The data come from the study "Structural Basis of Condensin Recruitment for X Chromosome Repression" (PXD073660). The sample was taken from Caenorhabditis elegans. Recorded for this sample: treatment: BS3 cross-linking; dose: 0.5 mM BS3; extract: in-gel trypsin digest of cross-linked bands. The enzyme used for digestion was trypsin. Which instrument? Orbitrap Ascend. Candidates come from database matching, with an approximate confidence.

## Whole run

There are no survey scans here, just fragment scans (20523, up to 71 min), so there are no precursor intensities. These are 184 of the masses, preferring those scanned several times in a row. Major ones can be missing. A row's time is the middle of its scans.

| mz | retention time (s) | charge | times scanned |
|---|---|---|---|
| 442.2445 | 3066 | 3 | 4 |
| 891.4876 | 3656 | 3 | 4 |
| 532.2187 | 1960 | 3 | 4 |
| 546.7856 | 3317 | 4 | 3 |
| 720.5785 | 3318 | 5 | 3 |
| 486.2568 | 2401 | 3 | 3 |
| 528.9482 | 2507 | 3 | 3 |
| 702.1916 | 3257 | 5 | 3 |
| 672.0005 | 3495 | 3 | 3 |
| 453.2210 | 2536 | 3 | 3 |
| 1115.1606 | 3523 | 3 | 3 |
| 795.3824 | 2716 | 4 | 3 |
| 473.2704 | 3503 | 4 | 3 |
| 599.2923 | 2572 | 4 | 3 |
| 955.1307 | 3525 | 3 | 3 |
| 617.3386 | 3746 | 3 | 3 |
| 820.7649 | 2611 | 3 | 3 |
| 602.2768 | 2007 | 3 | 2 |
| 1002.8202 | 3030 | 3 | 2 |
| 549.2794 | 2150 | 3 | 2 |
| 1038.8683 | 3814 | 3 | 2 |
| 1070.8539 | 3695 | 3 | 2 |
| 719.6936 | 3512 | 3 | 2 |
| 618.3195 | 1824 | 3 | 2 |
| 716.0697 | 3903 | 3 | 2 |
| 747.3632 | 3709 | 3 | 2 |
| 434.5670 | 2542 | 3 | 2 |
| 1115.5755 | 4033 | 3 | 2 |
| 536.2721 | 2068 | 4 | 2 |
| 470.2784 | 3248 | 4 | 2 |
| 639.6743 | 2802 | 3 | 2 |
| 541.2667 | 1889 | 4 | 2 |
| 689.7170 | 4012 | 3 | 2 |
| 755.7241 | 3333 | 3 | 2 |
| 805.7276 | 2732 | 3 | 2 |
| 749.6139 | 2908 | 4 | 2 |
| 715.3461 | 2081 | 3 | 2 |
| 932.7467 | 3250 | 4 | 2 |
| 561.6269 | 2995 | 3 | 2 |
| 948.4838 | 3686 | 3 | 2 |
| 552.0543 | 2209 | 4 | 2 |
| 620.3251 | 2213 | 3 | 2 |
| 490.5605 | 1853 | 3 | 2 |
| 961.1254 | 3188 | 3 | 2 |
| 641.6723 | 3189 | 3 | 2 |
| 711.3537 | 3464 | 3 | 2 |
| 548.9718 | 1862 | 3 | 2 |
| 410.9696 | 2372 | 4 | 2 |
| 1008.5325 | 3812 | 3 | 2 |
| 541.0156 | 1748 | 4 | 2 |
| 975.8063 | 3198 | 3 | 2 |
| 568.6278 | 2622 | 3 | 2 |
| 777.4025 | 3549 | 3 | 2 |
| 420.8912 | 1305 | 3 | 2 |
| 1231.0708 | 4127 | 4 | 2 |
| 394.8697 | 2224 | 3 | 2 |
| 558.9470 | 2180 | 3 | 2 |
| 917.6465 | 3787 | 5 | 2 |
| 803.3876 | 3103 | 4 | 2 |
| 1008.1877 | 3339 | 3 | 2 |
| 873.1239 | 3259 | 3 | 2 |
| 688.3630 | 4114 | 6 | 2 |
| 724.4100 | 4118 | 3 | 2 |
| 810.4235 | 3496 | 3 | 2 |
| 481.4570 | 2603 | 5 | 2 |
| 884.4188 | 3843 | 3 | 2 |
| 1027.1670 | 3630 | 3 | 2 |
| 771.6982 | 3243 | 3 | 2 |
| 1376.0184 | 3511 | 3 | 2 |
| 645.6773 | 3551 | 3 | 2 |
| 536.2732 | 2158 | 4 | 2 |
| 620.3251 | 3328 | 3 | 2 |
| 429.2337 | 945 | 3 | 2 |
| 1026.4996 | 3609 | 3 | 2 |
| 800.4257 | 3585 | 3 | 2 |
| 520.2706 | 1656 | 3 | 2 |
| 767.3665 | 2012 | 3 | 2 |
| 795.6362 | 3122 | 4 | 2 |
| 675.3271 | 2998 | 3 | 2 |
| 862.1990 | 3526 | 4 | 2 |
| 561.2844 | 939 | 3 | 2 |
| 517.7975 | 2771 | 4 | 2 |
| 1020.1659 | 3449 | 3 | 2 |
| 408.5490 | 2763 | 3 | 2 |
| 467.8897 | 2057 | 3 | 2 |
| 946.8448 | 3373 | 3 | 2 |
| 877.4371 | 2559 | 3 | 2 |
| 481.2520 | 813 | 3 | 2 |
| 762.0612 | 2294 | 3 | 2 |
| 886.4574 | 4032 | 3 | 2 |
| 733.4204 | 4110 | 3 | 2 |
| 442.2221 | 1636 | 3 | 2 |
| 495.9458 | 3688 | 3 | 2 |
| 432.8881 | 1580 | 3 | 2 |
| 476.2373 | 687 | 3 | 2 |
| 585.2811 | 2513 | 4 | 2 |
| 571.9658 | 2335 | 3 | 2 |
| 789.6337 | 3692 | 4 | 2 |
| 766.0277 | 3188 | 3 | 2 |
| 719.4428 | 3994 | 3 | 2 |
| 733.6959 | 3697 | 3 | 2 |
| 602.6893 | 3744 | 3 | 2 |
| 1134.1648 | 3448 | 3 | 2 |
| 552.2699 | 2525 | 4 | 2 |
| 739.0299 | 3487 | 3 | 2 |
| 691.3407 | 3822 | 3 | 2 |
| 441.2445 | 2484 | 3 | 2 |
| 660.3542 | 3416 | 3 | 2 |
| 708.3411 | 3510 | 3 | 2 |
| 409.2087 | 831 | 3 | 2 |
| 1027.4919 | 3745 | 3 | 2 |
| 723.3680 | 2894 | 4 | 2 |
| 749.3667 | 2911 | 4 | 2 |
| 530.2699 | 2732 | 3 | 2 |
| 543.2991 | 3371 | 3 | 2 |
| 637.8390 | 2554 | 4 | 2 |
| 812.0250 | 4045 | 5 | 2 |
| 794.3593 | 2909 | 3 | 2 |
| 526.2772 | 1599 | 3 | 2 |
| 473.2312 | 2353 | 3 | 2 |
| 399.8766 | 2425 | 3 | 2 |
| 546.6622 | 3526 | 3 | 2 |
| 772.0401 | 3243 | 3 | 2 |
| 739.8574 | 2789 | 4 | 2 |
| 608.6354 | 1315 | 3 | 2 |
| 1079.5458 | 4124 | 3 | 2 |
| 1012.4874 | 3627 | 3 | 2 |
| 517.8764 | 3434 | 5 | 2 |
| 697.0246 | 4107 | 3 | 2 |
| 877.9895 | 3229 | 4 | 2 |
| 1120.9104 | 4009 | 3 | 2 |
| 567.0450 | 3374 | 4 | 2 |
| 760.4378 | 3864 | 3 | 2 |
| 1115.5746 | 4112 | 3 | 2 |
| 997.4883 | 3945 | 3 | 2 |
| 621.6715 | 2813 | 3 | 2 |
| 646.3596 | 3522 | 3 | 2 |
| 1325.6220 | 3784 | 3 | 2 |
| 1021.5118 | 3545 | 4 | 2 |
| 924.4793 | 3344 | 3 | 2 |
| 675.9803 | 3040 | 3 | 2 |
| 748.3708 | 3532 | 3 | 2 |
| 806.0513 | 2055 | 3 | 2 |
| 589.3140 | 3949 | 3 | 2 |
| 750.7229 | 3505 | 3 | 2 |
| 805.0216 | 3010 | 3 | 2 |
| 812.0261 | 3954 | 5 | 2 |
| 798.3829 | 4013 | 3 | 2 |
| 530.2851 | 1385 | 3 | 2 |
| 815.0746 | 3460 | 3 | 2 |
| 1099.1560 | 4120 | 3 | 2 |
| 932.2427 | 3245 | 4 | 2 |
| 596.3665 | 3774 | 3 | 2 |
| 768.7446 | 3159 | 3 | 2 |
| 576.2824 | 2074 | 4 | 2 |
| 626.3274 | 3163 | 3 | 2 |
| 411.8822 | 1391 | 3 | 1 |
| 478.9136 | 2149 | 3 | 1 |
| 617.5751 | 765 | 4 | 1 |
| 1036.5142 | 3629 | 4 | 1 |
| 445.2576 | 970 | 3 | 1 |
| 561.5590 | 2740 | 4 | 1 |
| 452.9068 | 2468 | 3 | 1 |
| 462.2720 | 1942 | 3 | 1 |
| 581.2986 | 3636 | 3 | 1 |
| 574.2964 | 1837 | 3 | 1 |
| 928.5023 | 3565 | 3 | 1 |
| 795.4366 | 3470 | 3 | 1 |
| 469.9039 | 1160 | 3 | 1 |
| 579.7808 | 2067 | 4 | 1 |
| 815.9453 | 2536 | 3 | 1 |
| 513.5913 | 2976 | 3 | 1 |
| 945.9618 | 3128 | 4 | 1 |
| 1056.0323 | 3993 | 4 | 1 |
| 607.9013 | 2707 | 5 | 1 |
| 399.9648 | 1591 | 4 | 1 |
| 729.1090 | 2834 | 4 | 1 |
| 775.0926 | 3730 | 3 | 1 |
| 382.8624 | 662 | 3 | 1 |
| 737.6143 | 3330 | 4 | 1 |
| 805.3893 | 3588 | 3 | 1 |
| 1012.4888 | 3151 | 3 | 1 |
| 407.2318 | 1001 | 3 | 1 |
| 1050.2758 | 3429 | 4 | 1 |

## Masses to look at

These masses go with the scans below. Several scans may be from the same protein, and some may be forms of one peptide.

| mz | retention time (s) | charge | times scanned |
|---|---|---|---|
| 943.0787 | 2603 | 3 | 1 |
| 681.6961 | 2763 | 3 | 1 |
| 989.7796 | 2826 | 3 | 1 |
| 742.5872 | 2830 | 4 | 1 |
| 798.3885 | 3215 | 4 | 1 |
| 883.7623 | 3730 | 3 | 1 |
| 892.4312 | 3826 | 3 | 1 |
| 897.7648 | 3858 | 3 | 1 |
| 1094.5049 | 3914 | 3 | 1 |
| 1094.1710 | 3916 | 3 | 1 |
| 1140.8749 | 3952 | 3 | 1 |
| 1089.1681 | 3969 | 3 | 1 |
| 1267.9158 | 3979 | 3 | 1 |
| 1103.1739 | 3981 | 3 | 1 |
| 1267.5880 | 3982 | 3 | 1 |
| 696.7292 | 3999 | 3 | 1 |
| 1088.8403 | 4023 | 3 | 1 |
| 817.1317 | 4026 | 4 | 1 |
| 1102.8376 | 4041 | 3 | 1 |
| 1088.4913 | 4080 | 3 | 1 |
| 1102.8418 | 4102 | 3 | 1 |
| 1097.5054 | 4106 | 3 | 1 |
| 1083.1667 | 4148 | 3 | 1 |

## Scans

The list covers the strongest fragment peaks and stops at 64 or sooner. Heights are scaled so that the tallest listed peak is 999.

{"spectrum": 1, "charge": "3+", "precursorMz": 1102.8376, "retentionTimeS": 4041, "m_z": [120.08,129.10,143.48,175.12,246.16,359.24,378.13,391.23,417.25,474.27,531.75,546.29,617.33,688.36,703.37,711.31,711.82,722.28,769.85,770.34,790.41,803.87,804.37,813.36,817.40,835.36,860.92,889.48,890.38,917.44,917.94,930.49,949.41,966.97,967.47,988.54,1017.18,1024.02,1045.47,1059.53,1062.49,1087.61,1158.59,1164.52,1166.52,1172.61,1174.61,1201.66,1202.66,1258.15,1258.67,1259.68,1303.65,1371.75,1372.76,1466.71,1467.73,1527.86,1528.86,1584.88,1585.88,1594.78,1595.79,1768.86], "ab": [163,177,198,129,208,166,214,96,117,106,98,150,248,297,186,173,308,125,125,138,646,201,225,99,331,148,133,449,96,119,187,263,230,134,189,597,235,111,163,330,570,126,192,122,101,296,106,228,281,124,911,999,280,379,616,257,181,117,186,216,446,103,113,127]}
Peptide call: [+42.0106]-QYMEQLNIFDDVSSGAYMLELEAAENGVK
Conf.: 75%
Annotation: imm. F 120.08; y1-H2O 129.10; int FDD 378.13; y4 417.25; y5 546.29; y6 617.33; y7 688.36; b5 722.28; y8 817.40; b6 835.36; y9 930.49; b7 949.41; b8-NH3 1045.47; y10 1059.53; b8 1062.49; y11 1172.61; y12 1303.65; y13 1466.71; y15 1594.78; y15 M+1 1595.79; y17 1768.86

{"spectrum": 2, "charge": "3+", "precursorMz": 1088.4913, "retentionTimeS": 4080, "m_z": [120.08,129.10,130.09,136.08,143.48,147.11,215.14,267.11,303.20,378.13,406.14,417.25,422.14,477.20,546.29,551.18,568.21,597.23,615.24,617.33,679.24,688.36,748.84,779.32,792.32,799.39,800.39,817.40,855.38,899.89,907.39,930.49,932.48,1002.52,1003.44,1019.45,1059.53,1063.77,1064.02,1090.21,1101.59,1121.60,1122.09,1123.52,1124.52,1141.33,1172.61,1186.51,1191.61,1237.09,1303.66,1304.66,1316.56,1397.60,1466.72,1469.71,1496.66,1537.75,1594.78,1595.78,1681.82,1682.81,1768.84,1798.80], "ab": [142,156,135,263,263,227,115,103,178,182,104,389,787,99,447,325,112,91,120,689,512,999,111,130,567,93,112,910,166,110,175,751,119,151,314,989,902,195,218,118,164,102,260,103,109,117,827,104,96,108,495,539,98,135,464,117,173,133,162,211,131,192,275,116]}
Peptide call: [-17.0265]-QYM[+15.9949]EQLNIFDDVSSGAYMLELEAAENGVK
Conf.: 90%
Annotation: imm. F 120.08; y1-H2O 129.10; y1-NH3 130.09; imm. Y 136.08; y1 147.11; y3 303.20; int FDD 378.13; y4 417.25; b3 422.14; int FDDV 477.20; y5 546.29; b4 551.18; int YM[+15.9949]EQ 568.21; b5-CH4SO 615.24; y6 617.33; b5 679.24; y7 688.36; b6 792.32; y8-H2O 799.39; y8 817.40; y9 930.49; b8 1019.45; y10 1059.53; y11 1172.61; y12 1303.66; y12 M+1 1304.66; y13 1466.72; y14 1537.75; y15 1594.78; y15 M+1 1595.78; y16 1681.82; y16 M+1 1682.81; y17 1768.84

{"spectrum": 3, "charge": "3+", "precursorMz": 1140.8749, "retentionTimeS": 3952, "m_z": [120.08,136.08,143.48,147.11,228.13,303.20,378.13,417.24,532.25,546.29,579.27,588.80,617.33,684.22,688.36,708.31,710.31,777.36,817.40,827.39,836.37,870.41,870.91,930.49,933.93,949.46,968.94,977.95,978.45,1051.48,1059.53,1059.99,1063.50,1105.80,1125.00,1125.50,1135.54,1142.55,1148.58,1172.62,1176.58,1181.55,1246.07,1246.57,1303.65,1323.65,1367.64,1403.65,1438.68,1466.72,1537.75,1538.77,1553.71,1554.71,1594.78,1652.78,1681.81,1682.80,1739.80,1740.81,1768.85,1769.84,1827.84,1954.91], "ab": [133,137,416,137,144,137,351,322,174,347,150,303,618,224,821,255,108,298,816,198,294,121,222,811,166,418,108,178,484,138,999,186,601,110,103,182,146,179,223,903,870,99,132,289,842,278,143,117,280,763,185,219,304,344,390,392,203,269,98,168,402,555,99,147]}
Relative to scan 2, this peptide measures about 157.15 Da heavier. Shared peaks include scan 2's y10, y11, y12, y13, y14, y15, y16 and y17. Shifted by that mass: scan 2's b5 to 836.37 (b6 here), b6 to 949.46 (b7 here), b8 to 1176.58 (b9 here).
Peptide call: RQYMEQLNIFDDVSSGAYMLELEAAENGVK
Conf.: 99%
Annotation: imm. F 120.08; imm. Y 136.08; y1 147.11; int LN 228.13; y3 303.20; int FDD 378.13; y4 417.24; b8(2+) 532.25; y5 546.29; b4 579.27; b9(2+) 588.80; y6 617.33; y7 688.36; b5 708.31; b12(2+) 777.36; y8 817.40; b6 836.37; b14(2+) 870.41; b14(2+) M+1 870.91; y9 930.49; b7 949.46; b17-H2O(2+) 968.94; b17(2+) 977.95; y10 1059.53; b8 1063.50; b19(2+) 1125.00; b19(2+) M+1 1125.50; a9 1148.58; y11 1172.62; b9 1176.58; b20(2+) 1181.55; b21(2+) 1246.07; b21(2+) M+1 1246.57; y12 1303.65; b10 1323.65; b11 1438.68; y13 1466.72; y14 1537.75; b12 1553.71; b12 M+1 1554.71; y15 1594.78; b13 1652.78; y16 1681.81; b14 1739.80; b14 M+1 1740.81; y17 1768.85; y17 M+1 1769.84; b17 1954.91

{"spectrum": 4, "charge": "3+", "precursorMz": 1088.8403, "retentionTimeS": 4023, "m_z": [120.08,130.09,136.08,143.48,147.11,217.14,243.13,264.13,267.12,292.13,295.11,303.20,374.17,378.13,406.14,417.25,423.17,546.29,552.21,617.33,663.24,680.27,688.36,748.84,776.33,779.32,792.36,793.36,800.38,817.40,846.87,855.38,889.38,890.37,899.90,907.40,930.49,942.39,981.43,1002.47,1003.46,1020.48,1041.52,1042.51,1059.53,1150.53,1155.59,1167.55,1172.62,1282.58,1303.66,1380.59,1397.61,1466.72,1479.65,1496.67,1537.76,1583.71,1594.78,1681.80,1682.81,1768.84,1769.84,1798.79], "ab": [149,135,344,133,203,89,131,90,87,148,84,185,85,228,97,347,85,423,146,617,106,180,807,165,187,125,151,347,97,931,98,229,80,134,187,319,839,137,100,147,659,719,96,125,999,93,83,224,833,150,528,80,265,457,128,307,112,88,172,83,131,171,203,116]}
Relative to scan 3, this peptide measures about 156.10 Da lighter. Shared peaks include that scan's y10, y11, y12, y13, y14, y15, y16 and y17. Moved by the same mass: scan 3's b4 to 423.17 (b3 here), b5 to 552.21 (b4 here), b6 to 680.27 (b5 here), b7 to 793.36 (b6 here), b8 to 907.40 (b7 here).
Peptide call: QYMEQLNIFDDVSSGAYMLELEAAENGVK
Conf.: 99%
Annotation: imm. F 120.08; y1-NH3 130.09; imm. Y 136.08; y1 147.11; int LE 243.13; a2 264.13; int YM-CO 267.12; b2 292.13; int YM 295.11; y3 303.20; int MLE 374.17; int FDD 378.13; b3-NH3 406.14; y4 417.25; b3 423.17; y5 546.29; b4 552.21; y6 617.33; b5-NH3 663.24; b5 680.27; y7 688.36; b6-NH3 776.33; b6 793.36; y8-NH3 800.38; y8 817.40; b7-NH3 890.37; b7 907.40; y9 930.49; b8-H2O 1002.47; b8-NH3 1003.46; b8 1020.48; y10-H2O 1041.52; y10-NH3 1042.51; y10 1059.53; b9-NH3 1150.53; y11-NH3 1155.59; b9 1167.55; y11 1172.62; b10 1282.58; y12 1303.66; b11-NH3 1380.59; b11 1397.61; y13 1466.72; b12-NH3 1479.65; b12 1496.67; y14 1537.76; b13 1583.71; y15 1594.78; y16 1681.80; y16 M+1 1682.81; y17 1768.84; y17 M+1 1769.84; b16 1798.79

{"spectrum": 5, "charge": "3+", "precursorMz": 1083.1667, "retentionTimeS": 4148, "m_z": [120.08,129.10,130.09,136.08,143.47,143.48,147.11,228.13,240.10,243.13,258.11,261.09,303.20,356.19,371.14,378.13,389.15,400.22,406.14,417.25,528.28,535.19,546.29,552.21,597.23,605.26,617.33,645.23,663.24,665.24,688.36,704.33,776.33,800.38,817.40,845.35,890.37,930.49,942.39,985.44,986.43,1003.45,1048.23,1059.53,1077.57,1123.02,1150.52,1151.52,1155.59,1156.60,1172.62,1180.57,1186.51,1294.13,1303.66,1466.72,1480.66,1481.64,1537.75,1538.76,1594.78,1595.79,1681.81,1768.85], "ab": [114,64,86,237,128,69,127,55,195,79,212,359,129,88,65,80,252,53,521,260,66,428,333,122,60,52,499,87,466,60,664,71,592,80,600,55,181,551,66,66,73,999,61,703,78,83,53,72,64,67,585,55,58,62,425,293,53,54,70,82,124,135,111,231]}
Against scan 2, this peptide measures about 15.97 Da lighter. The peaks in common include that scan's y10, y11, y12, y13, y14, y15, y16 and y17. Moved by the same mass: that scan's b6 to 776.33, b8 to 1003.45.
Peptide call: [-17.0265]-QYMEQLNIFDDVSSGAYMLELEAAENGVK
Conf.: 99%
Annotation: imm. F 120.08; y1-H2O 129.10; y1-NH3 130.09; imm. Y 136.08; y1 147.11; int LN 228.13; int EQ-H2O 240.10; int LE 243.13; int EQ 258.11; int ME 261.09; y3 303.20; int QLN 356.19; int MEQ-H2O 371.14; int FDD 378.13; int MEQ 389.15; y4-NH3 400.22; b3 406.14; y4 417.25; y5-H2O 528.28; b4 535.19; y5 546.29; int YMEQ 552.21; y6 617.33; b5-H2O 645.23; b5 663.24; y7 688.36; b6 776.33; y8-NH3 800.38; y8 817.40; b7 890.37; y9 930.49; b8-H2O 985.44; b8-NH3 986.43; b8 1003.45; y10 1059.53; y21(2+) 1123.02; b9 1150.52; b9 M+1 1151.52; y11-NH3 1155.59; y11-NH3 M+1 1156.60; y11 1172.62; y12 1303.66; y13 1466.72; y14 1537.75; y14 M+1 1538.76; y15 1594.78; y15 M+1 1595.79; y16 1681.81; y17 1768.85

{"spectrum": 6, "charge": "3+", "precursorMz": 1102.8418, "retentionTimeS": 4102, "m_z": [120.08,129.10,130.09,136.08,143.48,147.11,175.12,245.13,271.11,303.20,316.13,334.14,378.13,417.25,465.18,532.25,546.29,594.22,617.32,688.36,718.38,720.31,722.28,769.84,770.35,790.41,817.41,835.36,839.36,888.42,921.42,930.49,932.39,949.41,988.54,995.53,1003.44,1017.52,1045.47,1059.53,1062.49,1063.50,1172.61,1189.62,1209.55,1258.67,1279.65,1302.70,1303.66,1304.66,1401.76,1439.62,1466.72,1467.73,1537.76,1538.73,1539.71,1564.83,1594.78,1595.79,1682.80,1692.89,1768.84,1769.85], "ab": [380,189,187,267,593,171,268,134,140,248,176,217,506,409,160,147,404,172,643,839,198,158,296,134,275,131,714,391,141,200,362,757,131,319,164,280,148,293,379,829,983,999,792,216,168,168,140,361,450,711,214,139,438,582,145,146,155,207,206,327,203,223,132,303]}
Against scan 4, this peptide measures about 42.00 Da heavier. Shared peaks include that scan's y9, y10, y11, y12, y13, y14, y15 and y17. Shifted by that mass: that scan's b2 to 334.14, b3 to 465.18, b4 to 594.22, b5 to 722.28, b6 to 835.36.
Peptide call: [+42.0106]-QYMEQLNIFDDVSSGAYMLELEAAENGVK
Conf.: 70%
Annotation: imm. F 120.08; y1-H2O 129.10; y1-NH3 130.09; imm. Y 136.08; y1 147.11; int ML 245.13; y3 303.20; b2-H2O 316.13; b2 334.14; int FDD 378.13; y4 417.25; b3 465.18; y5 546.29; b4 594.22; y6 617.32; y7 688.36; b5 722.28; y8 817.41; b6 835.36; a7 921.42; y9 930.49; b7-NH3 932.39; b7 949.41; b8-NH3 1045.47; y10 1059.53; b8 1062.49; b8 M+1 1063.50; y11 1172.61; b9 1209.55; y12 1303.66; y12 M+1 1304.66; b11 1439.62; y13 1466.72; y13 M+1 1467.73; y14 1537.76; y15 1594.78; y15 M+1 1595.79; y17 1768.84

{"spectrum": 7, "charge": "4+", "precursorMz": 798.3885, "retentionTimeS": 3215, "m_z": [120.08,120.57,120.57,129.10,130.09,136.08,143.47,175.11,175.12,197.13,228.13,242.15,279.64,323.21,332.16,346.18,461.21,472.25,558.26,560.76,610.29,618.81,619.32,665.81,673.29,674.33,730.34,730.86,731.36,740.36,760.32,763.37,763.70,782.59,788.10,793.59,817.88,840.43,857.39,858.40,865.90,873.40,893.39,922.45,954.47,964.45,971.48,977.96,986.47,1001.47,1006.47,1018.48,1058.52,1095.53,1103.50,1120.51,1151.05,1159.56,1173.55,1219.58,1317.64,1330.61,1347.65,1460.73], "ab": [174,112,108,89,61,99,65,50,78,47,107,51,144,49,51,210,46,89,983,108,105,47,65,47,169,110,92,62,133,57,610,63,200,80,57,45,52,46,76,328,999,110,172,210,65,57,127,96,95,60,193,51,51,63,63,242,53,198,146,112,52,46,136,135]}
Peptide call: YDEKEDLLNVQIPPKYEDQISDPDGNR
Conf.: 99%
Annotation: imm. Y 136.08; y1 175.12; int LN 228.13; int QI 242.15; y5(2+) 279.64; int PPK 323.21; y3 346.18; y4 461.21; y5 558.26; b9(2+) 560.76; b10(2+) 610.29; b11-NH3(2+) 665.81; y6 673.29; b11(2+) 674.33; int PPKYED 730.34; b12(2+) 730.86; y7 760.32; y15-NH3(2+) 857.39; y15(2+) 865.90; y8 873.40; b7 893.39; y16(2+) 922.45; y25(3+) 971.48; y17-NH3(2+) 977.96; y17(2+) 986.47; y9 1001.47; b8 1006.47; b18(2+) 1095.53; b9-NH3 1103.50; b9 1120.51; b19-NH3(2+) 1151.05; b19(2+) 1159.56; b10 1219.58; b11-NH3 1330.61; b11 1347.65; b12 1460.73

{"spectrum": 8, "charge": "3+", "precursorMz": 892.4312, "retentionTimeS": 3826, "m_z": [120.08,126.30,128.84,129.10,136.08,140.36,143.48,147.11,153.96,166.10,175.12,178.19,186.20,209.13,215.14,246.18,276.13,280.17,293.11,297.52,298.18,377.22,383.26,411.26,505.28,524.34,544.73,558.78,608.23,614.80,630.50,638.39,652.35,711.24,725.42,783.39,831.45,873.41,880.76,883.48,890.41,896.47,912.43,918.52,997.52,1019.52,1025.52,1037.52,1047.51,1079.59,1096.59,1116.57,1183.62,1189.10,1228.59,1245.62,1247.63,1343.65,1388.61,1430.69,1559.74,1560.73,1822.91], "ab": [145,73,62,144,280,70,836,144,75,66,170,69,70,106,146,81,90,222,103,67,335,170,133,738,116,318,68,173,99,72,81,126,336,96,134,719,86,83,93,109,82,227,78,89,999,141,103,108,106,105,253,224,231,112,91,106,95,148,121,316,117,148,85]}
Peptide call: [+26.0157]-LSALINSGGNYESC[+57.0215]SVTIMFQMVK
Conf.: 90%
Annotation: imm. F 120.08; y1-H2O 129.10; imm. Y 136.08; y1 147.11; b2-H2O 209.13; int TI 215.14; y2 246.18; int FQ 276.13; b3-H2O 280.17; int YE 293.11; b3 298.18; y3 377.22; a4 383.26; b4 411.26; y4 505.28; b5 524.34; b6 638.39; y5 652.35; b7 725.42; y6 783.39; y7 896.47; y8 997.52; y9 1096.59; b11 1116.57; y10 1183.62; b12-NH3 1228.59; b12 1245.62; y11 1343.65; y12 1430.69; y13 1559.74

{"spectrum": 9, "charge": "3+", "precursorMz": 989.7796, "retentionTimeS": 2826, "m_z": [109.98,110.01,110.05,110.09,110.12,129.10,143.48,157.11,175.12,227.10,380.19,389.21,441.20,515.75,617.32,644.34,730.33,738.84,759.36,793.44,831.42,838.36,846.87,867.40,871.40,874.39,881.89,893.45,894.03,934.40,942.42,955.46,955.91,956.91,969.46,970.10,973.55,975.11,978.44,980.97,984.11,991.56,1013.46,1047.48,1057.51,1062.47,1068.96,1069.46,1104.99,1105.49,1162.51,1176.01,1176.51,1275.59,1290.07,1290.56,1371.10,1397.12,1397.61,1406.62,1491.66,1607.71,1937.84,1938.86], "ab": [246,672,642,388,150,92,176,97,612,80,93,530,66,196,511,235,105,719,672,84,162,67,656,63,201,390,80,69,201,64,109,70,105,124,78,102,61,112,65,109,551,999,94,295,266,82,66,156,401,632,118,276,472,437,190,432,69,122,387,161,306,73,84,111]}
Peptide call: RALTSDDDRPYADTDSMPEVDLDVDR
Conf.: 90%
Annotation: y1-H2O 157.11; y1 175.12; int PE 227.10; y3 389.21; int PEVD 441.20; b9(2+) 515.75; y5 617.32; b6 644.34; b13-NH3(2+) 730.33; b13(2+) 738.84; b7 759.36; y7 831.42; b15-NH3(2+) 838.36; b15(2+) 846.87; b8 874.39; b16-NH3(2+) 881.89; b17(2+) 955.91; precursor-NH3(3+) 984.11; b9-NH3 1013.46; y18(2+) 1047.48; y9 1057.51; b19(2+) 1068.96; b19(2+) M+1 1069.46; y19(2+) 1104.99; y19(2+) M+1 1105.49; y20(2+) 1162.51; b21(2+) 1176.01; b21(2+) M+1 1176.51; y11 1275.59; b23(2+) 1290.07; b23(2+) M+1 1290.56; b25(2+) 1397.12; y25-NH3(2+) 1397.61; y13 1491.66; y17 1937.84; y17 M+1 1938.86

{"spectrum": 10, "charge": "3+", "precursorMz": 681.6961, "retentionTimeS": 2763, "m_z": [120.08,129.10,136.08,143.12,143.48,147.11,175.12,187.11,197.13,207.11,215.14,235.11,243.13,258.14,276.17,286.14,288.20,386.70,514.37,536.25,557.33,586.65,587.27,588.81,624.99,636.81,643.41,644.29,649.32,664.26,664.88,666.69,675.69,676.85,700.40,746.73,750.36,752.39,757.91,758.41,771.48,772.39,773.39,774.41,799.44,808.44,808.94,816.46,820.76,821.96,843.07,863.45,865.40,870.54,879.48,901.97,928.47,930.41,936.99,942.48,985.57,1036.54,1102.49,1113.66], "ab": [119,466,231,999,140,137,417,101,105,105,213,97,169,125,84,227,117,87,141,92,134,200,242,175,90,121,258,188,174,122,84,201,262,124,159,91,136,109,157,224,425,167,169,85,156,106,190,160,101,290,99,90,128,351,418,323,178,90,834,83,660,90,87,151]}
Peptide call: [+57.0215]-IDDKDASQKDVQELLLR
Conf.: 75%
Annotation: a1 143.12; y1 175.12; int EL-CO 215.14; int EL 243.13; a2 258.14; b2 286.14; y2 288.20; y4 514.37; y9(2+) 557.33; y15(3+) 586.65; b10(2+) 587.27; y16(3+) 624.99; b11(2+) 636.81; y5 643.41; b5 644.29; y11(2+) 664.88; precursor-H2O(3+) 675.69; y12(2+) 700.40; y13(2+) 757.91; y13(2+) M+1 758.41; y6 771.48; y14(2+) 821.96; y7 870.54; y15(2+) 879.48; y16-NH3(2+) 928.47; b8 930.41; y16(2+) 936.99; y8 985.57; y9 1113.66

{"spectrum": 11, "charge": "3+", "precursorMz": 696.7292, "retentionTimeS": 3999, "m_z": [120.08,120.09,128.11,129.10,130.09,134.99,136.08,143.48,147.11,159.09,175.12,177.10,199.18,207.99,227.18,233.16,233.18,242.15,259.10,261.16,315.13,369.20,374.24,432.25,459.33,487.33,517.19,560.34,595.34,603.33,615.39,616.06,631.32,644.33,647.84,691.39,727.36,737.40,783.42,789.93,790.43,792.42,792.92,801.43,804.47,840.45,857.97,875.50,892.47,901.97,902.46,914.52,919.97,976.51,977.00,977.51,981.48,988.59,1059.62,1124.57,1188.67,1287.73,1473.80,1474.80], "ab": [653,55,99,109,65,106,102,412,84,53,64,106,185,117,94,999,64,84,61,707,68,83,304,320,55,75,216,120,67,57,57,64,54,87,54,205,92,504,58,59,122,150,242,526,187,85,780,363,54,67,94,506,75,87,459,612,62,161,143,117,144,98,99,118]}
Peptide call: FLILQGEVEAIALMKPTSK
Conf.: 99%
Annotation: imm. F 120.08; y1-H2O 129.10; y1-NH3 130.09; y1 147.11; y3-H2O(2+) 159.09; int LI-CO 199.18; int LI 227.18; a2 233.16; int LQ 242.15; b2 261.16; int QGE 315.13; b3 374.24; y4 432.25; a4 459.33; b4 487.33; y5 560.34; b5 615.39; y6 691.39; y14(2+) 737.40; y15-H2O(2+) 792.42; y15-NH3(2+) 792.92; y15(2+) 801.43; y7 804.47; y16(2+) 857.97; y8 875.50; y17(2+) 914.52; y9 988.59; y10 1059.62; y11 1188.67; y12 1287.73; y14 1473.80; y14 M+1 1474.80

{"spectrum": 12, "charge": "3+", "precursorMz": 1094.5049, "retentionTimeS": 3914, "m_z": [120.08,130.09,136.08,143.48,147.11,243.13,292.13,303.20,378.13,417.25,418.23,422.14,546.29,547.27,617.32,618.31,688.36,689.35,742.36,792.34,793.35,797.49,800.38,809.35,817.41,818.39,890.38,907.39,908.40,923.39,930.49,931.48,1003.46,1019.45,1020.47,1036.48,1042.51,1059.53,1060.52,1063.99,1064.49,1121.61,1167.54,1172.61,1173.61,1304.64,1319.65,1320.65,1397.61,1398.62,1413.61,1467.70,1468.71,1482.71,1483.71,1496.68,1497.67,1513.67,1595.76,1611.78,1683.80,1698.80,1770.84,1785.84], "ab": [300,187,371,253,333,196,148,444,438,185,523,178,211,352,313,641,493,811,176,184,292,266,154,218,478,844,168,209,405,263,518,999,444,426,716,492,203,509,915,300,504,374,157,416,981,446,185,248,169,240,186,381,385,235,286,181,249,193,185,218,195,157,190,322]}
Relative to scan 4, this peptide measures about 16.99 Da heavier. Shared peaks include scan 4's b6, b7, b8, b9, b11, b12, y1 and y3. Shifted by that mass: that scan's y12 to 1320.65, y13 to 1483.71, y15 to 1611.78, y16 to 1698.80, y17 to 1785.84.
Peptide call: QYMEQLNIFDDVSSGAYM[+15.9949]LELEAAEN[+0.9840]GVK
Conf.: 65%
Runners-up: QYM[+15.9949]EQLNIFDDVSSGAYMLELEAAEN[+0.9840]GVK, probability 30%
Annotation under the best match: imm. F 120.08; y1-NH3 130.09; imm. Y 136.08; y1 147.11; int LE 243.13; b2 292.13; y3 303.20; int FDD 378.13; y4 418.23; y5 547.27; y6 618.31; y7 689.35; y13(2+) 742.36; b6 793.35; y8-H2O 800.38; y8 818.39; b7-NH3 890.38; b7 907.39; y9 931.48; b8-NH3 1003.46; b8 1020.47; y10-H2O 1042.51; y10 1060.52; b9 1167.54; y11 1173.61; y12 1320.65; b11 1397.61; b11 M+1 1398.62; y13 1483.71; b12 1496.68; y15 1611.78; y16 1698.80; y17 1785.84

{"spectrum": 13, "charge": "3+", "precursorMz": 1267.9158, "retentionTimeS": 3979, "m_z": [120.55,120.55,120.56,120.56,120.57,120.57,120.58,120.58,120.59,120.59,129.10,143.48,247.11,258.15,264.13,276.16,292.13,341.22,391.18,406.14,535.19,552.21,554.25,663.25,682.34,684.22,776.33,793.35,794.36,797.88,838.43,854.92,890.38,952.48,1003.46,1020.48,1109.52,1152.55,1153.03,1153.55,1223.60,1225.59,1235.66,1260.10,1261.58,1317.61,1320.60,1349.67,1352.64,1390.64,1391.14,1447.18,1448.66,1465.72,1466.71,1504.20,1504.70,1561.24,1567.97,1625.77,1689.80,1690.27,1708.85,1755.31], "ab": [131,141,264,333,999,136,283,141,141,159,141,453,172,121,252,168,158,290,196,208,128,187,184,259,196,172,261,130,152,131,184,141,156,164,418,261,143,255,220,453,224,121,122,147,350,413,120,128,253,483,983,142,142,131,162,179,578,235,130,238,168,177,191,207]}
Peptide call: QYMEQLNIFDDVSSGAYMLELEAAENGVKYDEK as its M+2 isotope
Conf.: 50%
Runners-up: QYMEQLN[+0.9840]IFDDVSSGAYMLELEAAENGVKYDEK as its M+1 isotope, probability 35%; QYMEQLNIFDDVSSGAYMLELEAAEN[+0.9840]GVKYDEK as its M+1 isotope, probability 15%
Annotation under the best match: y1-H2O 129.10; y2-H2O 258.15; a2 264.13; y2 276.16; b2 292.13; int LNI 341.22; y3 391.18; b3-NH3 406.14; b4-NH3 535.19; b4 552.21; y4 554.25; b5-NH3 663.25; y5 682.34; b6-NH3 776.33; b6 793.35; b6 M+1 794.36; y14(2+) 797.88; y7 838.43; b7-NH3 890.38; y8 952.48; b8-NH3 1003.46; b8 1020.48; y10 1152.55; y10 M+1 1153.55; y11 1223.60; precursor-NH3(3+) 1261.58; y12 1352.64; y25(2+) 1390.64; y25(2+) M+1 1391.14; y26(2+) 1447.18; y13 1465.72; y27(2+) 1504.20; y27(2+) M+1 1504.70

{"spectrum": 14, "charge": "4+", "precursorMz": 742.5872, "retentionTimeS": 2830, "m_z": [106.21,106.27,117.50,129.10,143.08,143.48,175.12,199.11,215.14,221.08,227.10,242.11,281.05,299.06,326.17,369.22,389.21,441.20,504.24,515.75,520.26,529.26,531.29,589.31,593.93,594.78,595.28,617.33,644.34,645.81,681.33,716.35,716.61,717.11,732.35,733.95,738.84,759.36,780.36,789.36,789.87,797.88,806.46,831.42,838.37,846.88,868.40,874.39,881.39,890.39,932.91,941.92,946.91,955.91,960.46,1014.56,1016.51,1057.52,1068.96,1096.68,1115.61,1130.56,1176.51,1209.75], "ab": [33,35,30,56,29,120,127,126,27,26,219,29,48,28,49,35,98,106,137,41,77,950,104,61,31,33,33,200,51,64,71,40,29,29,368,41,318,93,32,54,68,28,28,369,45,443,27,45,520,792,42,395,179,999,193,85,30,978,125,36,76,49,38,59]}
The same neutral mass as scan 9, at another charge and at about the same time. Shared peaks include that scan's b15(2+), b17(2+), b19(2+), y1, y3, y5, y7 and y9.
Peptide call: RALTSDDDRPYADTDSMPEVDLDVDR
Conf.: 99%
Annotation: y1 175.12; int PE-CO 199.11; int LT 215.14; int PE 227.10; int PEV 326.17; y3 389.21; int PEVD 441.20; y4 504.24; b9(2+) 515.75; y9-H2O(2+) 520.26; y9(2+) 529.26; b16(3+) 593.93; y10(2+) 594.78; y10(2+) M+1 595.28; y5 617.33; b6 644.34; b11(2+) 645.81; b12(2+) 681.33; y6 732.35; b13(2+) 738.84; b7 759.36; b14-H2O(2+) 780.36; b14(2+) 789.36; b14(2+) M+1 789.87; y7 831.42; b15(2+) 846.88; b8 874.39; b16-H2O(2+) 881.39; b16(2+) 890.39; b17-H2O(2+) 946.91; b17(2+) 955.91; y8 960.46; y9 1057.52; b19(2+) 1068.96

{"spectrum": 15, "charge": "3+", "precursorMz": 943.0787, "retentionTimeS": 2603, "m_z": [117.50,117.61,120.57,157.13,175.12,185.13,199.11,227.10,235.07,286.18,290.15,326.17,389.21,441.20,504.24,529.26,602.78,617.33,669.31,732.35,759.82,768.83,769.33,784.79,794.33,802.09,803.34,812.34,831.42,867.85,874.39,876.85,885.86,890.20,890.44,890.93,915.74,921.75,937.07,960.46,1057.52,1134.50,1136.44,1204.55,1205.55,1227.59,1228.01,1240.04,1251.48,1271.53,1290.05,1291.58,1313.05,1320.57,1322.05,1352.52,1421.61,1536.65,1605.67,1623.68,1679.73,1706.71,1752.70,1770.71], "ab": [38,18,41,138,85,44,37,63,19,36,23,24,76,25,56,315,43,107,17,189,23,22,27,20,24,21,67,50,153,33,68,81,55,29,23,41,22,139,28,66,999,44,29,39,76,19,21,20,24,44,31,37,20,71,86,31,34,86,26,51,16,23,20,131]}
Relative to scan 9, the neutral mass is about 140.10 Da lighter. Recurring here: that scan's y1, y3, y5, y7 and y9. Shifted by that mass, divided by the ion's charge: scan 9's b17(2+) to 885.86 (b16(2+) here).
Peptide call: ALTSDDDRPYADTDSM[+15.9949]PEVDLDVDR
Conf.: 99%
Annotation: a2 157.13; y1 175.12; b2 185.13; int PE-CO 199.11; int PE 227.10; int SM[+15.9949] 235.07; b3 286.18; y2 290.15; int PEV 326.17; y3 389.21; int PEVD 441.20; y4 504.24; y9(2+) 529.26; y10(2+) 602.78; y5 617.33; int PEVDLD 669.31; y6 732.35; b14-H2O(2+) 759.82; b14(2+) 768.83; b14(2+) M+1 769.33; b15-H2O(2+) 803.34; b15(2+) 812.34; y7 831.42; b8 874.39; b16-H2O(2+) 876.85; b16(2+) 885.86; precursor-CH4SO(3+) 921.75; precursor-H2O(3+) 937.07; y8 960.46; y9 1057.52; b10 1134.50; y10 1204.55; b11 1205.55; y11-CH4SO 1227.59; y21(2+) 1228.01; y22(2+) 1271.53; y23-CH4SO(2+) 1290.05; y11 1291.58; y23-H2O(2+) 1313.05; b12 1320.57; y23(2+) 1322.05; b13 1421.61; b14 1536.65; b15-H2O 1605.67; b15 1623.68; b16-CH4SO 1706.71; b16-H2O 1752.70; b16 1770.71

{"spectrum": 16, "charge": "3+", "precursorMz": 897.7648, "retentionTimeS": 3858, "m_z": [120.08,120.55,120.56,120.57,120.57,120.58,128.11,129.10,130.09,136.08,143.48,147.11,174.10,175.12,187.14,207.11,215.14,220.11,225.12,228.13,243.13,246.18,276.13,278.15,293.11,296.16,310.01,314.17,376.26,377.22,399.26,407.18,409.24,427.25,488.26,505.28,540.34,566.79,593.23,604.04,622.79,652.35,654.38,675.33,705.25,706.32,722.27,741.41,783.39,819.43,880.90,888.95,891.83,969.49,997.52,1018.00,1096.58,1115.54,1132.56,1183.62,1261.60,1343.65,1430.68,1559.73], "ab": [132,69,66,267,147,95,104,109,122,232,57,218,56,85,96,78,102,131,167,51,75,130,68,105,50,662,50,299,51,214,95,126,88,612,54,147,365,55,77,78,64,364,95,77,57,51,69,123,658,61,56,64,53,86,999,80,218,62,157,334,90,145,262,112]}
Relative to scan 8, this peptide measures about 16.00 Da heavier. Shared peaks include scan 8's y5, y6, y8, y9, y10, y11, y12 and y13. Shifted by that mass: that scan's b3 to 314.17, b4 to 427.25, b5 to 540.34, b6 to 654.38, b7 to 741.41.
Peptide call: [+42.0106]-LSALINSGGNYESC[+57.0215]SVTIMFQMVK
Conf.: 85%
Annotation: imm. F 120.08; a1 128.11; y1-H2O 129.10; y1-NH3 130.09; imm. Y 136.08; y1 147.11; a2 215.14; b2-H2O 225.12; int IN 228.13; b2 243.13; y2 246.18; int FQ 276.13; int YE 293.11; b3-H2O 296.16; b3 314.17; y3 377.22; a4 399.26; int MFQ 407.18; b4-H2O 409.24; b4 427.25; y4-NH3 488.26; y4 505.28; b5 540.34; y5 652.35; b6 654.38; b7 741.41; y6 783.39; b10 969.49; y8 997.52; y9 1096.58; b11-NH3 1115.54; b11 1132.56; y10 1183.62; b12 1261.60; y11 1343.65; y12 1430.68; y13 1559.73

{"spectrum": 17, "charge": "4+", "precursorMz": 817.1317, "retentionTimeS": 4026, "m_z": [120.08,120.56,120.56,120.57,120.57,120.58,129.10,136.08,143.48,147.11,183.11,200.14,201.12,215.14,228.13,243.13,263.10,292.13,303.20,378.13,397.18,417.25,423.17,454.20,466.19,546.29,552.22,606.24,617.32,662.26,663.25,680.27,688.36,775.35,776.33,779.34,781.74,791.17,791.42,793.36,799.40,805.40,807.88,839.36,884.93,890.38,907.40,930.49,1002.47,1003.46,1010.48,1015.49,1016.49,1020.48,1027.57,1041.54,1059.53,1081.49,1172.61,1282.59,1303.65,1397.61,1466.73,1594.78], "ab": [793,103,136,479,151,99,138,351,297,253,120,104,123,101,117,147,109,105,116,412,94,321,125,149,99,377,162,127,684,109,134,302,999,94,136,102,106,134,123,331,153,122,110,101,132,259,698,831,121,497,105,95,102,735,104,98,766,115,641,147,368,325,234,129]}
Peptide call: QYMEQLNIFDDVSSGAYMLELEAAENGVK as its M+1 isotope
Conf.: 99%
Annotation: imm. F 120.08; y1-H2O 129.10; imm. Y 136.08; y1 147.11; int LN-CO 200.14; int LE-CO 215.14; int LN 228.13; int LE 243.13; int FD 263.10; b2 292.13; y3 303.20; int FDD 378.13; y4 417.25; b3 423.17; y5 546.29; b4 552.22; y6 617.32; b5-H2O 662.26; b5-NH3 663.25; b5 680.27; y7 688.36; b6-H2O 775.35; b6-NH3 776.33; b6 793.36; y8-H2O 799.40; y17(2+) 884.93; b7-NH3 890.38; b7 907.40; y9 930.49; b8-H2O 1002.47; b8-NH3 1003.46; b8 1020.48; y10 1059.53; y11 1172.61; b10 1282.59; y12 1303.65; b11 1397.61; y13 1466.73; y15 1594.78

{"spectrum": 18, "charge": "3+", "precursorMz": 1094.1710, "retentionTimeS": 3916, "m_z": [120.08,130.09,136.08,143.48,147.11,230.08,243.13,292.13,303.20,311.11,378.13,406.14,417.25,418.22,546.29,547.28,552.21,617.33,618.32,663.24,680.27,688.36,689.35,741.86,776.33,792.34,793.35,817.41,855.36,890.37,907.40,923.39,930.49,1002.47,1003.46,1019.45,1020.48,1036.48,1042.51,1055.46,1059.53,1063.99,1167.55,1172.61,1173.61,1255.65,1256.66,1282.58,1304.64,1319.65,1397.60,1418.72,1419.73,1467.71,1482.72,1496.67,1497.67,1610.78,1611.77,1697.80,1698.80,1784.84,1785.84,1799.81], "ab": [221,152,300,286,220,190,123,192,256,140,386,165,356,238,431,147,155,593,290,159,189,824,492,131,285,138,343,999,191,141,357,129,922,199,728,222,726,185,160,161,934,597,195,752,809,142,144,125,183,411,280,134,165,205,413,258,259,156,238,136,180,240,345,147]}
Against scan 4, the neutral mass is about 15.99 Da heavier. Shared peaks include that scan's y4, y5, y6, y7, y8, y9, y10 and y11. Shifted by that mass: that scan's y12 to 1319.65, y13 to 1482.72, y15 to 1610.78, y16 to 1697.80, y17 to 1784.84.
Peptide call: QYMEQLNIFDDVSSGAYM[+15.9949]LELEAAENGVK
Conf.: 99%
Annotation: imm. F 120.08; y1-NH3 130.09; imm. Y 136.08; y1 147.11; int LE 243.13; b2 292.13; y3 303.20; int YM[+15.9949] 311.11; int FDD 378.13; b3-NH3 406.14; y4 417.25; y5 546.29; b4 552.21; y6 617.33; b5-NH3 663.24; b5 680.27; y7 688.36; y13(2+) 741.86; b6-NH3 776.33; b6 793.35; y8 817.41; b7-NH3 890.37; b7 907.40; y9 930.49; b8-H2O 1002.47; b8-NH3 1003.46; b8 1020.48; y10 1059.53; b9 1167.55; y11 1172.61; y11 M+1 1173.61; y12-CH4SO 1255.65; y12-CH4SO M+1 1256.66; b10 1282.58; y12 1319.65; b11 1397.60; y13-CH4SO 1418.72; y13-CH4SO M+1 1419.73; y13 1482.72; b12 1496.67; b12 M+1 1497.67; y15 1610.78; y15 M+1 1611.77; y16 1697.80; y16 M+1 1698.80; y17 1784.84; y17 M+1 1785.84

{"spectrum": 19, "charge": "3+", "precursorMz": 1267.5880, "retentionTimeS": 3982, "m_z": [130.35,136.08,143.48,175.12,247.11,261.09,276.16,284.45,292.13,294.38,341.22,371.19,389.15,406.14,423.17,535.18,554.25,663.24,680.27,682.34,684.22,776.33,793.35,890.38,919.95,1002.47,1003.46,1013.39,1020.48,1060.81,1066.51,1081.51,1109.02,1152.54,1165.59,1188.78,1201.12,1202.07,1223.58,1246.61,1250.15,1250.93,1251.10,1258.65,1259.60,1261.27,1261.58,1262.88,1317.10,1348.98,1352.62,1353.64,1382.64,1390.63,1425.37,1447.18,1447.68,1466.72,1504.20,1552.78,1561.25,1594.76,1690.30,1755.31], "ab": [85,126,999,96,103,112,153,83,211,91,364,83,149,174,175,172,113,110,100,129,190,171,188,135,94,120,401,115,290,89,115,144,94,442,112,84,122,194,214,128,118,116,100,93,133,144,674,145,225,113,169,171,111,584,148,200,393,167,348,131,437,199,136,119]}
Peptide call: QYMEQLNIFDDVSSGAYMLELEAAENGVKYDEK as its M+1 isotope
Conf.: 99%
Annotation: imm. Y 136.08; int ME 261.09; y2 276.16; b2 292.13; int LNI 341.22; int EQL 371.19; int MEQ 389.15; b3-NH3 406.14; b3 423.17; b4-NH3 535.18; y4 554.25; b5-NH3 663.24; b5 680.27; y5 682.34; b6-NH3 776.33; b6 793.35; b7-NH3 890.38; y16(2+) 919.95; b8-H2O 1002.47; b8-NH3 1003.46; b8 1020.48; y9 1081.51; y20(2+) 1109.02; y10 1152.54; y22(2+) 1202.07; y11 1223.58; y23(2+) 1259.60; precursor-NH3(3+) 1261.58; y24(2+) 1317.10; y12 1352.62; y25(2+) 1390.63; y26(2+) 1447.18; y26(2+) M+1 1447.68; y27(2+) 1504.20; y14 1594.76

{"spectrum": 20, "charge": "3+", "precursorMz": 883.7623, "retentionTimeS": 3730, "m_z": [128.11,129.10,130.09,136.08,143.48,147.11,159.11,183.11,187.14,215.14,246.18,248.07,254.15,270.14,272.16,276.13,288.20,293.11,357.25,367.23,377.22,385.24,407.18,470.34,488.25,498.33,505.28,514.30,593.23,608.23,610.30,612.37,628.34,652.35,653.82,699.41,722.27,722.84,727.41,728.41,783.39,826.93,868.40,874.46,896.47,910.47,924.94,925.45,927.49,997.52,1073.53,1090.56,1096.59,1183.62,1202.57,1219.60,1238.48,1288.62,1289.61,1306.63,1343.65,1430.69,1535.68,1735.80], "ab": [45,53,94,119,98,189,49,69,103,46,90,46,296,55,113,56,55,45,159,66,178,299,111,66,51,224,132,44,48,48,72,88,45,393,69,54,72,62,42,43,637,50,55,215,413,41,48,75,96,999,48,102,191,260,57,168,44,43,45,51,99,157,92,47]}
Compared with scan 8, this peptide measures about 26.01 Da lighter. Recurring here: that scan's y5, y6, y7, y8, y9, y10, y11 and y12. Shifted by that mass: scan 8's b4 to 385.24, b5 to 498.33, b6 to 612.37, b7 to 699.41, b11 to 1090.56.
Peptide call: LSALINSGGNYESC[+57.0215]SVTIMFQMVK
Conf.: 99%
Annotation: y1-H2O 129.10; y1-NH3 130.09; imm. Y 136.08; y1 147.11; b2-H2O 183.11; int TI-CO 187.14; int TI 215.14; y2 246.18; int SC[+57.0215] 248.07; b3-H2O 254.15; b3 272.16; int FQ 276.13; int YE 293.11; a4 357.25; b4-H2O 367.23; y3 377.22; b4 385.24; int MFQ 407.18; a5 470.34; y4-NH3 488.25; b5 498.33; y4 505.28; b6 612.37; y5 652.35; b7 699.41; y6 783.39; y7 896.47; b10-NH3 910.47; b10 927.49; y8 997.52; b11-NH3 1073.53; b11 1090.56; y9 1096.59; y10 1183.62; b12-NH3 1202.57; b12 1219.60; b13-H2O 1288.62; b13-NH3 1289.61; b13 1306.63; y11 1343.65; y12 1430.69; b15-H2O 1535.68; b17-H2O 1735.80

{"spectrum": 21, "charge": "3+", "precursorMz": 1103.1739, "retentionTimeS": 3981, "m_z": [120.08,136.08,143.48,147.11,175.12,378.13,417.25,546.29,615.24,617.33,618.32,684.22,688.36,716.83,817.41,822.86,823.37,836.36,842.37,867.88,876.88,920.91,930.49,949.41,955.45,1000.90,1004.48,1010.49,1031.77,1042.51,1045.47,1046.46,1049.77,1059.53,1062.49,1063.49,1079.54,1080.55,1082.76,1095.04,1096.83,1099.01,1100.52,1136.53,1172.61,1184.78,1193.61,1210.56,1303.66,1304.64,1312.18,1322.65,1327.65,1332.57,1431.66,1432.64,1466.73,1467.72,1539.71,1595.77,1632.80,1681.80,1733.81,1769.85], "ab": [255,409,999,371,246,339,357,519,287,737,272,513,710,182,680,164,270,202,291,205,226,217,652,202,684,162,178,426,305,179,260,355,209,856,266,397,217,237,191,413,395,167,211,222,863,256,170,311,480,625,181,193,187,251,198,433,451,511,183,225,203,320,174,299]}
Peptide call: unidentified

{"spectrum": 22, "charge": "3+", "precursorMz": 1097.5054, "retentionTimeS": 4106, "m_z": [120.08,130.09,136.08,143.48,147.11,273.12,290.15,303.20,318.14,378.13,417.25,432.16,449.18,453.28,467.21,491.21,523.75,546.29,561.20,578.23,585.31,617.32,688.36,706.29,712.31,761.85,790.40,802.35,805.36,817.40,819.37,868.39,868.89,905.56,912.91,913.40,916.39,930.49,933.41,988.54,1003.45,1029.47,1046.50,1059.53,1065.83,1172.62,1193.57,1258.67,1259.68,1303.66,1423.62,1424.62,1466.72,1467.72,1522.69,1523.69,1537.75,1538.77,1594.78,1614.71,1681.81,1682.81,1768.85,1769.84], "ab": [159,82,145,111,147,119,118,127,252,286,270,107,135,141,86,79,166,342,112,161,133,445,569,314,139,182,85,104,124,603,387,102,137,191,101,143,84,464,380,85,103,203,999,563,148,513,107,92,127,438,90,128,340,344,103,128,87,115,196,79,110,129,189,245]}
Relative to scan 4, this peptide measures about 26.00 Da heavier. Recurring here: scan 4's y10, y11, y12, y13, y14, y15, y16 and y17. Shifted by that mass: scan 4's b6 to 819.37, b7 to 933.41, b8 to 1046.50, b9 to 1193.57, b11 to 1423.62.
Peptide call: [+26.0157]-QYMEQLNIFDDVSSGAYMLELEAAENGVK
Conf.: 75%
Annotation: imm. F 120.08; y1-NH3 130.09; imm. Y 136.08; y1 147.11; a2 290.15; y3 303.20; b2 318.14; int FDD 378.13; y4 417.25; b3-NH3 432.16; b3 449.18; int IFDD 491.21; y5 546.29; b4-NH3 561.20; b4 578.23; y6 617.32; y7 688.36; b5 706.29; b6-NH3 802.35; y8 817.40; b6 819.37; b7-NH3 916.39; y9 930.49; b7 933.41; b8-NH3 1029.47; b8 1046.50; y10 1059.53; y11 1172.62; b9 1193.57; y12 1303.66; b11 1423.62; b11 M+1 1424.62; y13 1466.72; y13 M+1 1467.72; b12 1522.69; b12 M+1 1523.69; y14 1537.75; y14 M+1 1538.77; y15 1594.78; y16 1681.81; y16 M+1 1682.81; y17 1768.85; y17 M+1 1769.84

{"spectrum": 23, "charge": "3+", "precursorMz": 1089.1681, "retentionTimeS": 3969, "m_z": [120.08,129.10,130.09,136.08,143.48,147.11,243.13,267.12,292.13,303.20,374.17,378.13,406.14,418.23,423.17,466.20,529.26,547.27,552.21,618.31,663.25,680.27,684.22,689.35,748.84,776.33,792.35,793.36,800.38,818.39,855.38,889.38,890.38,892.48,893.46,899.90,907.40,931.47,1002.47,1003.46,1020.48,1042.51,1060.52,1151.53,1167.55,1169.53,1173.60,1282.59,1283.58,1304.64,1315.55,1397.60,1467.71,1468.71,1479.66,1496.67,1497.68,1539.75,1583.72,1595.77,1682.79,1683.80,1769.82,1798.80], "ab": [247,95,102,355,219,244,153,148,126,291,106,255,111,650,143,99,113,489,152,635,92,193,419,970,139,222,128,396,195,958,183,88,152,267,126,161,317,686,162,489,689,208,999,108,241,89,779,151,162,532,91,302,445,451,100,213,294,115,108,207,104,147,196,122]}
Relative to scan 4, this peptide measures about 0.98 Da heavier. Shared peaks include scan 4's b9, b10, b11, b12, b13, b16, y1 and y3. Shifted by that mass: scan 4's y4 to 418.23, y5 to 547.27, y6 to 618.31, y7 to 689.35, y8 to 818.39.
Peptide call: QYMEQLNIFDDVSSGAYMLELEAAEN[+0.9840]GVK
Conf.: 99%
Annotation: imm. F 120.08; y1-H2O 129.10; y1-NH3 130.09; imm. Y 136.08; y1 147.11; int LE 243.13; b2 292.13; y3 303.20; int MLE 374.17; int FDD 378.13; b3-NH3 406.14; y4 418.23; b3 423.17; y5-H2O 529.26; y5 547.27; b4 552.21; y6 618.31; b5-NH3 663.25; b5 680.27; y7 689.35; b6-NH3 776.33; b6 793.36; y8-H2O 800.38; y8 818.39; b7-H2O 889.38; b7-NH3 890.38; b7 907.40; y9 931.47; b8-H2O 1002.47; b8-NH3 1003.46; b8 1020.48; y10-H2O 1042.51; y10 1060.52; b9 1167.55; y11 1173.60; b10 1282.59; b10 M+1 1283.58; y12 1304.64; b11 1397.60; y13 1467.71; y13 M+1 1468.71; b12-NH3 1479.66; b12 1496.67; b12 M+1 1497.68; b13 1583.72; y15 1595.77; y16 1682.79; y16 M+1 1683.80; y17 1769.82; b16 1798.80

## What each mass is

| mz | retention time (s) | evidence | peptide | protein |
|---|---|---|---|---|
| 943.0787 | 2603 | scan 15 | ALTSDDDRPYADTDSM[+15.9949]PEVDLDVDR | dpy-27 |
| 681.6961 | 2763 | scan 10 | [+57.0215]-IDDKDASQKDVQELLLR (uncertain) | dpy-27, if the peptide is right |
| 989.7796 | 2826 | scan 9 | RALTSDDDRPYADTDSMPEVDLDVDR | dpy-27 |
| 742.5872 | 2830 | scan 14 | RALTSDDDRPYADTDSMPEVDLDVDR | dpy-27 |
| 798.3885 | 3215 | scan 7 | YDEKEDLLNVQIPPKYEDQISDPDGNR | dpy-27 |
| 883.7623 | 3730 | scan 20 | LSALINSGGNYESC[+57.0215]SVTIMFQMVK | dpy-27 |
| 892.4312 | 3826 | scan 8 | [+26.0157]-LSALINSGGNYESC[+57.0215]SVTIMFQMVK | dpy-27 |
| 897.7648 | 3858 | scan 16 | [+42.0106]-LSALINSGGNYESC[+57.0215]SVTIMFQMVK | dpy-27 |
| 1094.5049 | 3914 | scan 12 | QYMEQLNIFDDVSSGAYM[+15.9949]LELEAAEN[+0.9840]GVK (site uncertain) | dpy-27 |
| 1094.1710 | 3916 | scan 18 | QYMEQLNIFDDVSSGAYM[+15.9949]LELEAAENGVK | dpy-27 |
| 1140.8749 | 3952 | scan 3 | RQYMEQLNIFDDVSSGAYMLELEAAENGVK | dpy-27 |
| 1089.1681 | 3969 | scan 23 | QYMEQLNIFDDVSSGAYMLELEAAEN[+0.9840]GVK | dpy-27 |
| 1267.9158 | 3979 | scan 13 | QYMEQLNIFDDVSSGAYMLELEAAENGVKYDEK as its M+2 isotope (uncertain) | dpy-27 |
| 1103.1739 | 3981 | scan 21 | not assigned | - |
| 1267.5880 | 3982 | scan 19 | QYMEQLNIFDDVSSGAYMLELEAAENGVKYDEK as its M+1 isotope | dpy-27 |
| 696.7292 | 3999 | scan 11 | FLILQGEVEAIALMKPTSK | dpy-27 |
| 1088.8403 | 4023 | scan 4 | QYMEQLNIFDDVSSGAYMLELEAAENGVK | dpy-27 |
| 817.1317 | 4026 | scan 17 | QYMEQLNIFDDVSSGAYMLELEAAENGVK as its M+1 isotope | dpy-27 |
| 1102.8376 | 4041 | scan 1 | [+42.0106]-QYMEQLNIFDDVSSGAYMLELEAAENGVK (uncertain) | dpy-27, if the peptide is right |
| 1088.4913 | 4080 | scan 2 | [-17.0265]-QYM[+15.9949]EQLNIFDDVSSGAYMLELEAAENGVK | dpy-27 |
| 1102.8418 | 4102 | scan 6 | [+42.0106]-QYMEQLNIFDDVSSGAYMLELEAAENGVK (uncertain) | dpy-27, if the peptide is right |
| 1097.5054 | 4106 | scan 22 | [+26.0157]-QYMEQLNIFDDVSSGAYMLELEAAENGVK (uncertain) | dpy-27, if the peptide is right |
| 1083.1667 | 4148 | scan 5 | [-17.0265]-QYMEQLNIFDDVSSGAYMLELEAAENGVK | dpy-27 |

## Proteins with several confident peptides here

- Scans 2, 3, 4, 5, 7, 8, 9, 11, 12, 13, 14, 15, 16, 17, 18, 19, 20 and 23: 8 peptides of Chromosome condensation protein dpy-27 (dpy-27, P48996). These scans cover residues 7-32, 34-90, 151-174 and 234-252 of its 1469 residues. Scans 1, 6, 10 and 22 may belong here too.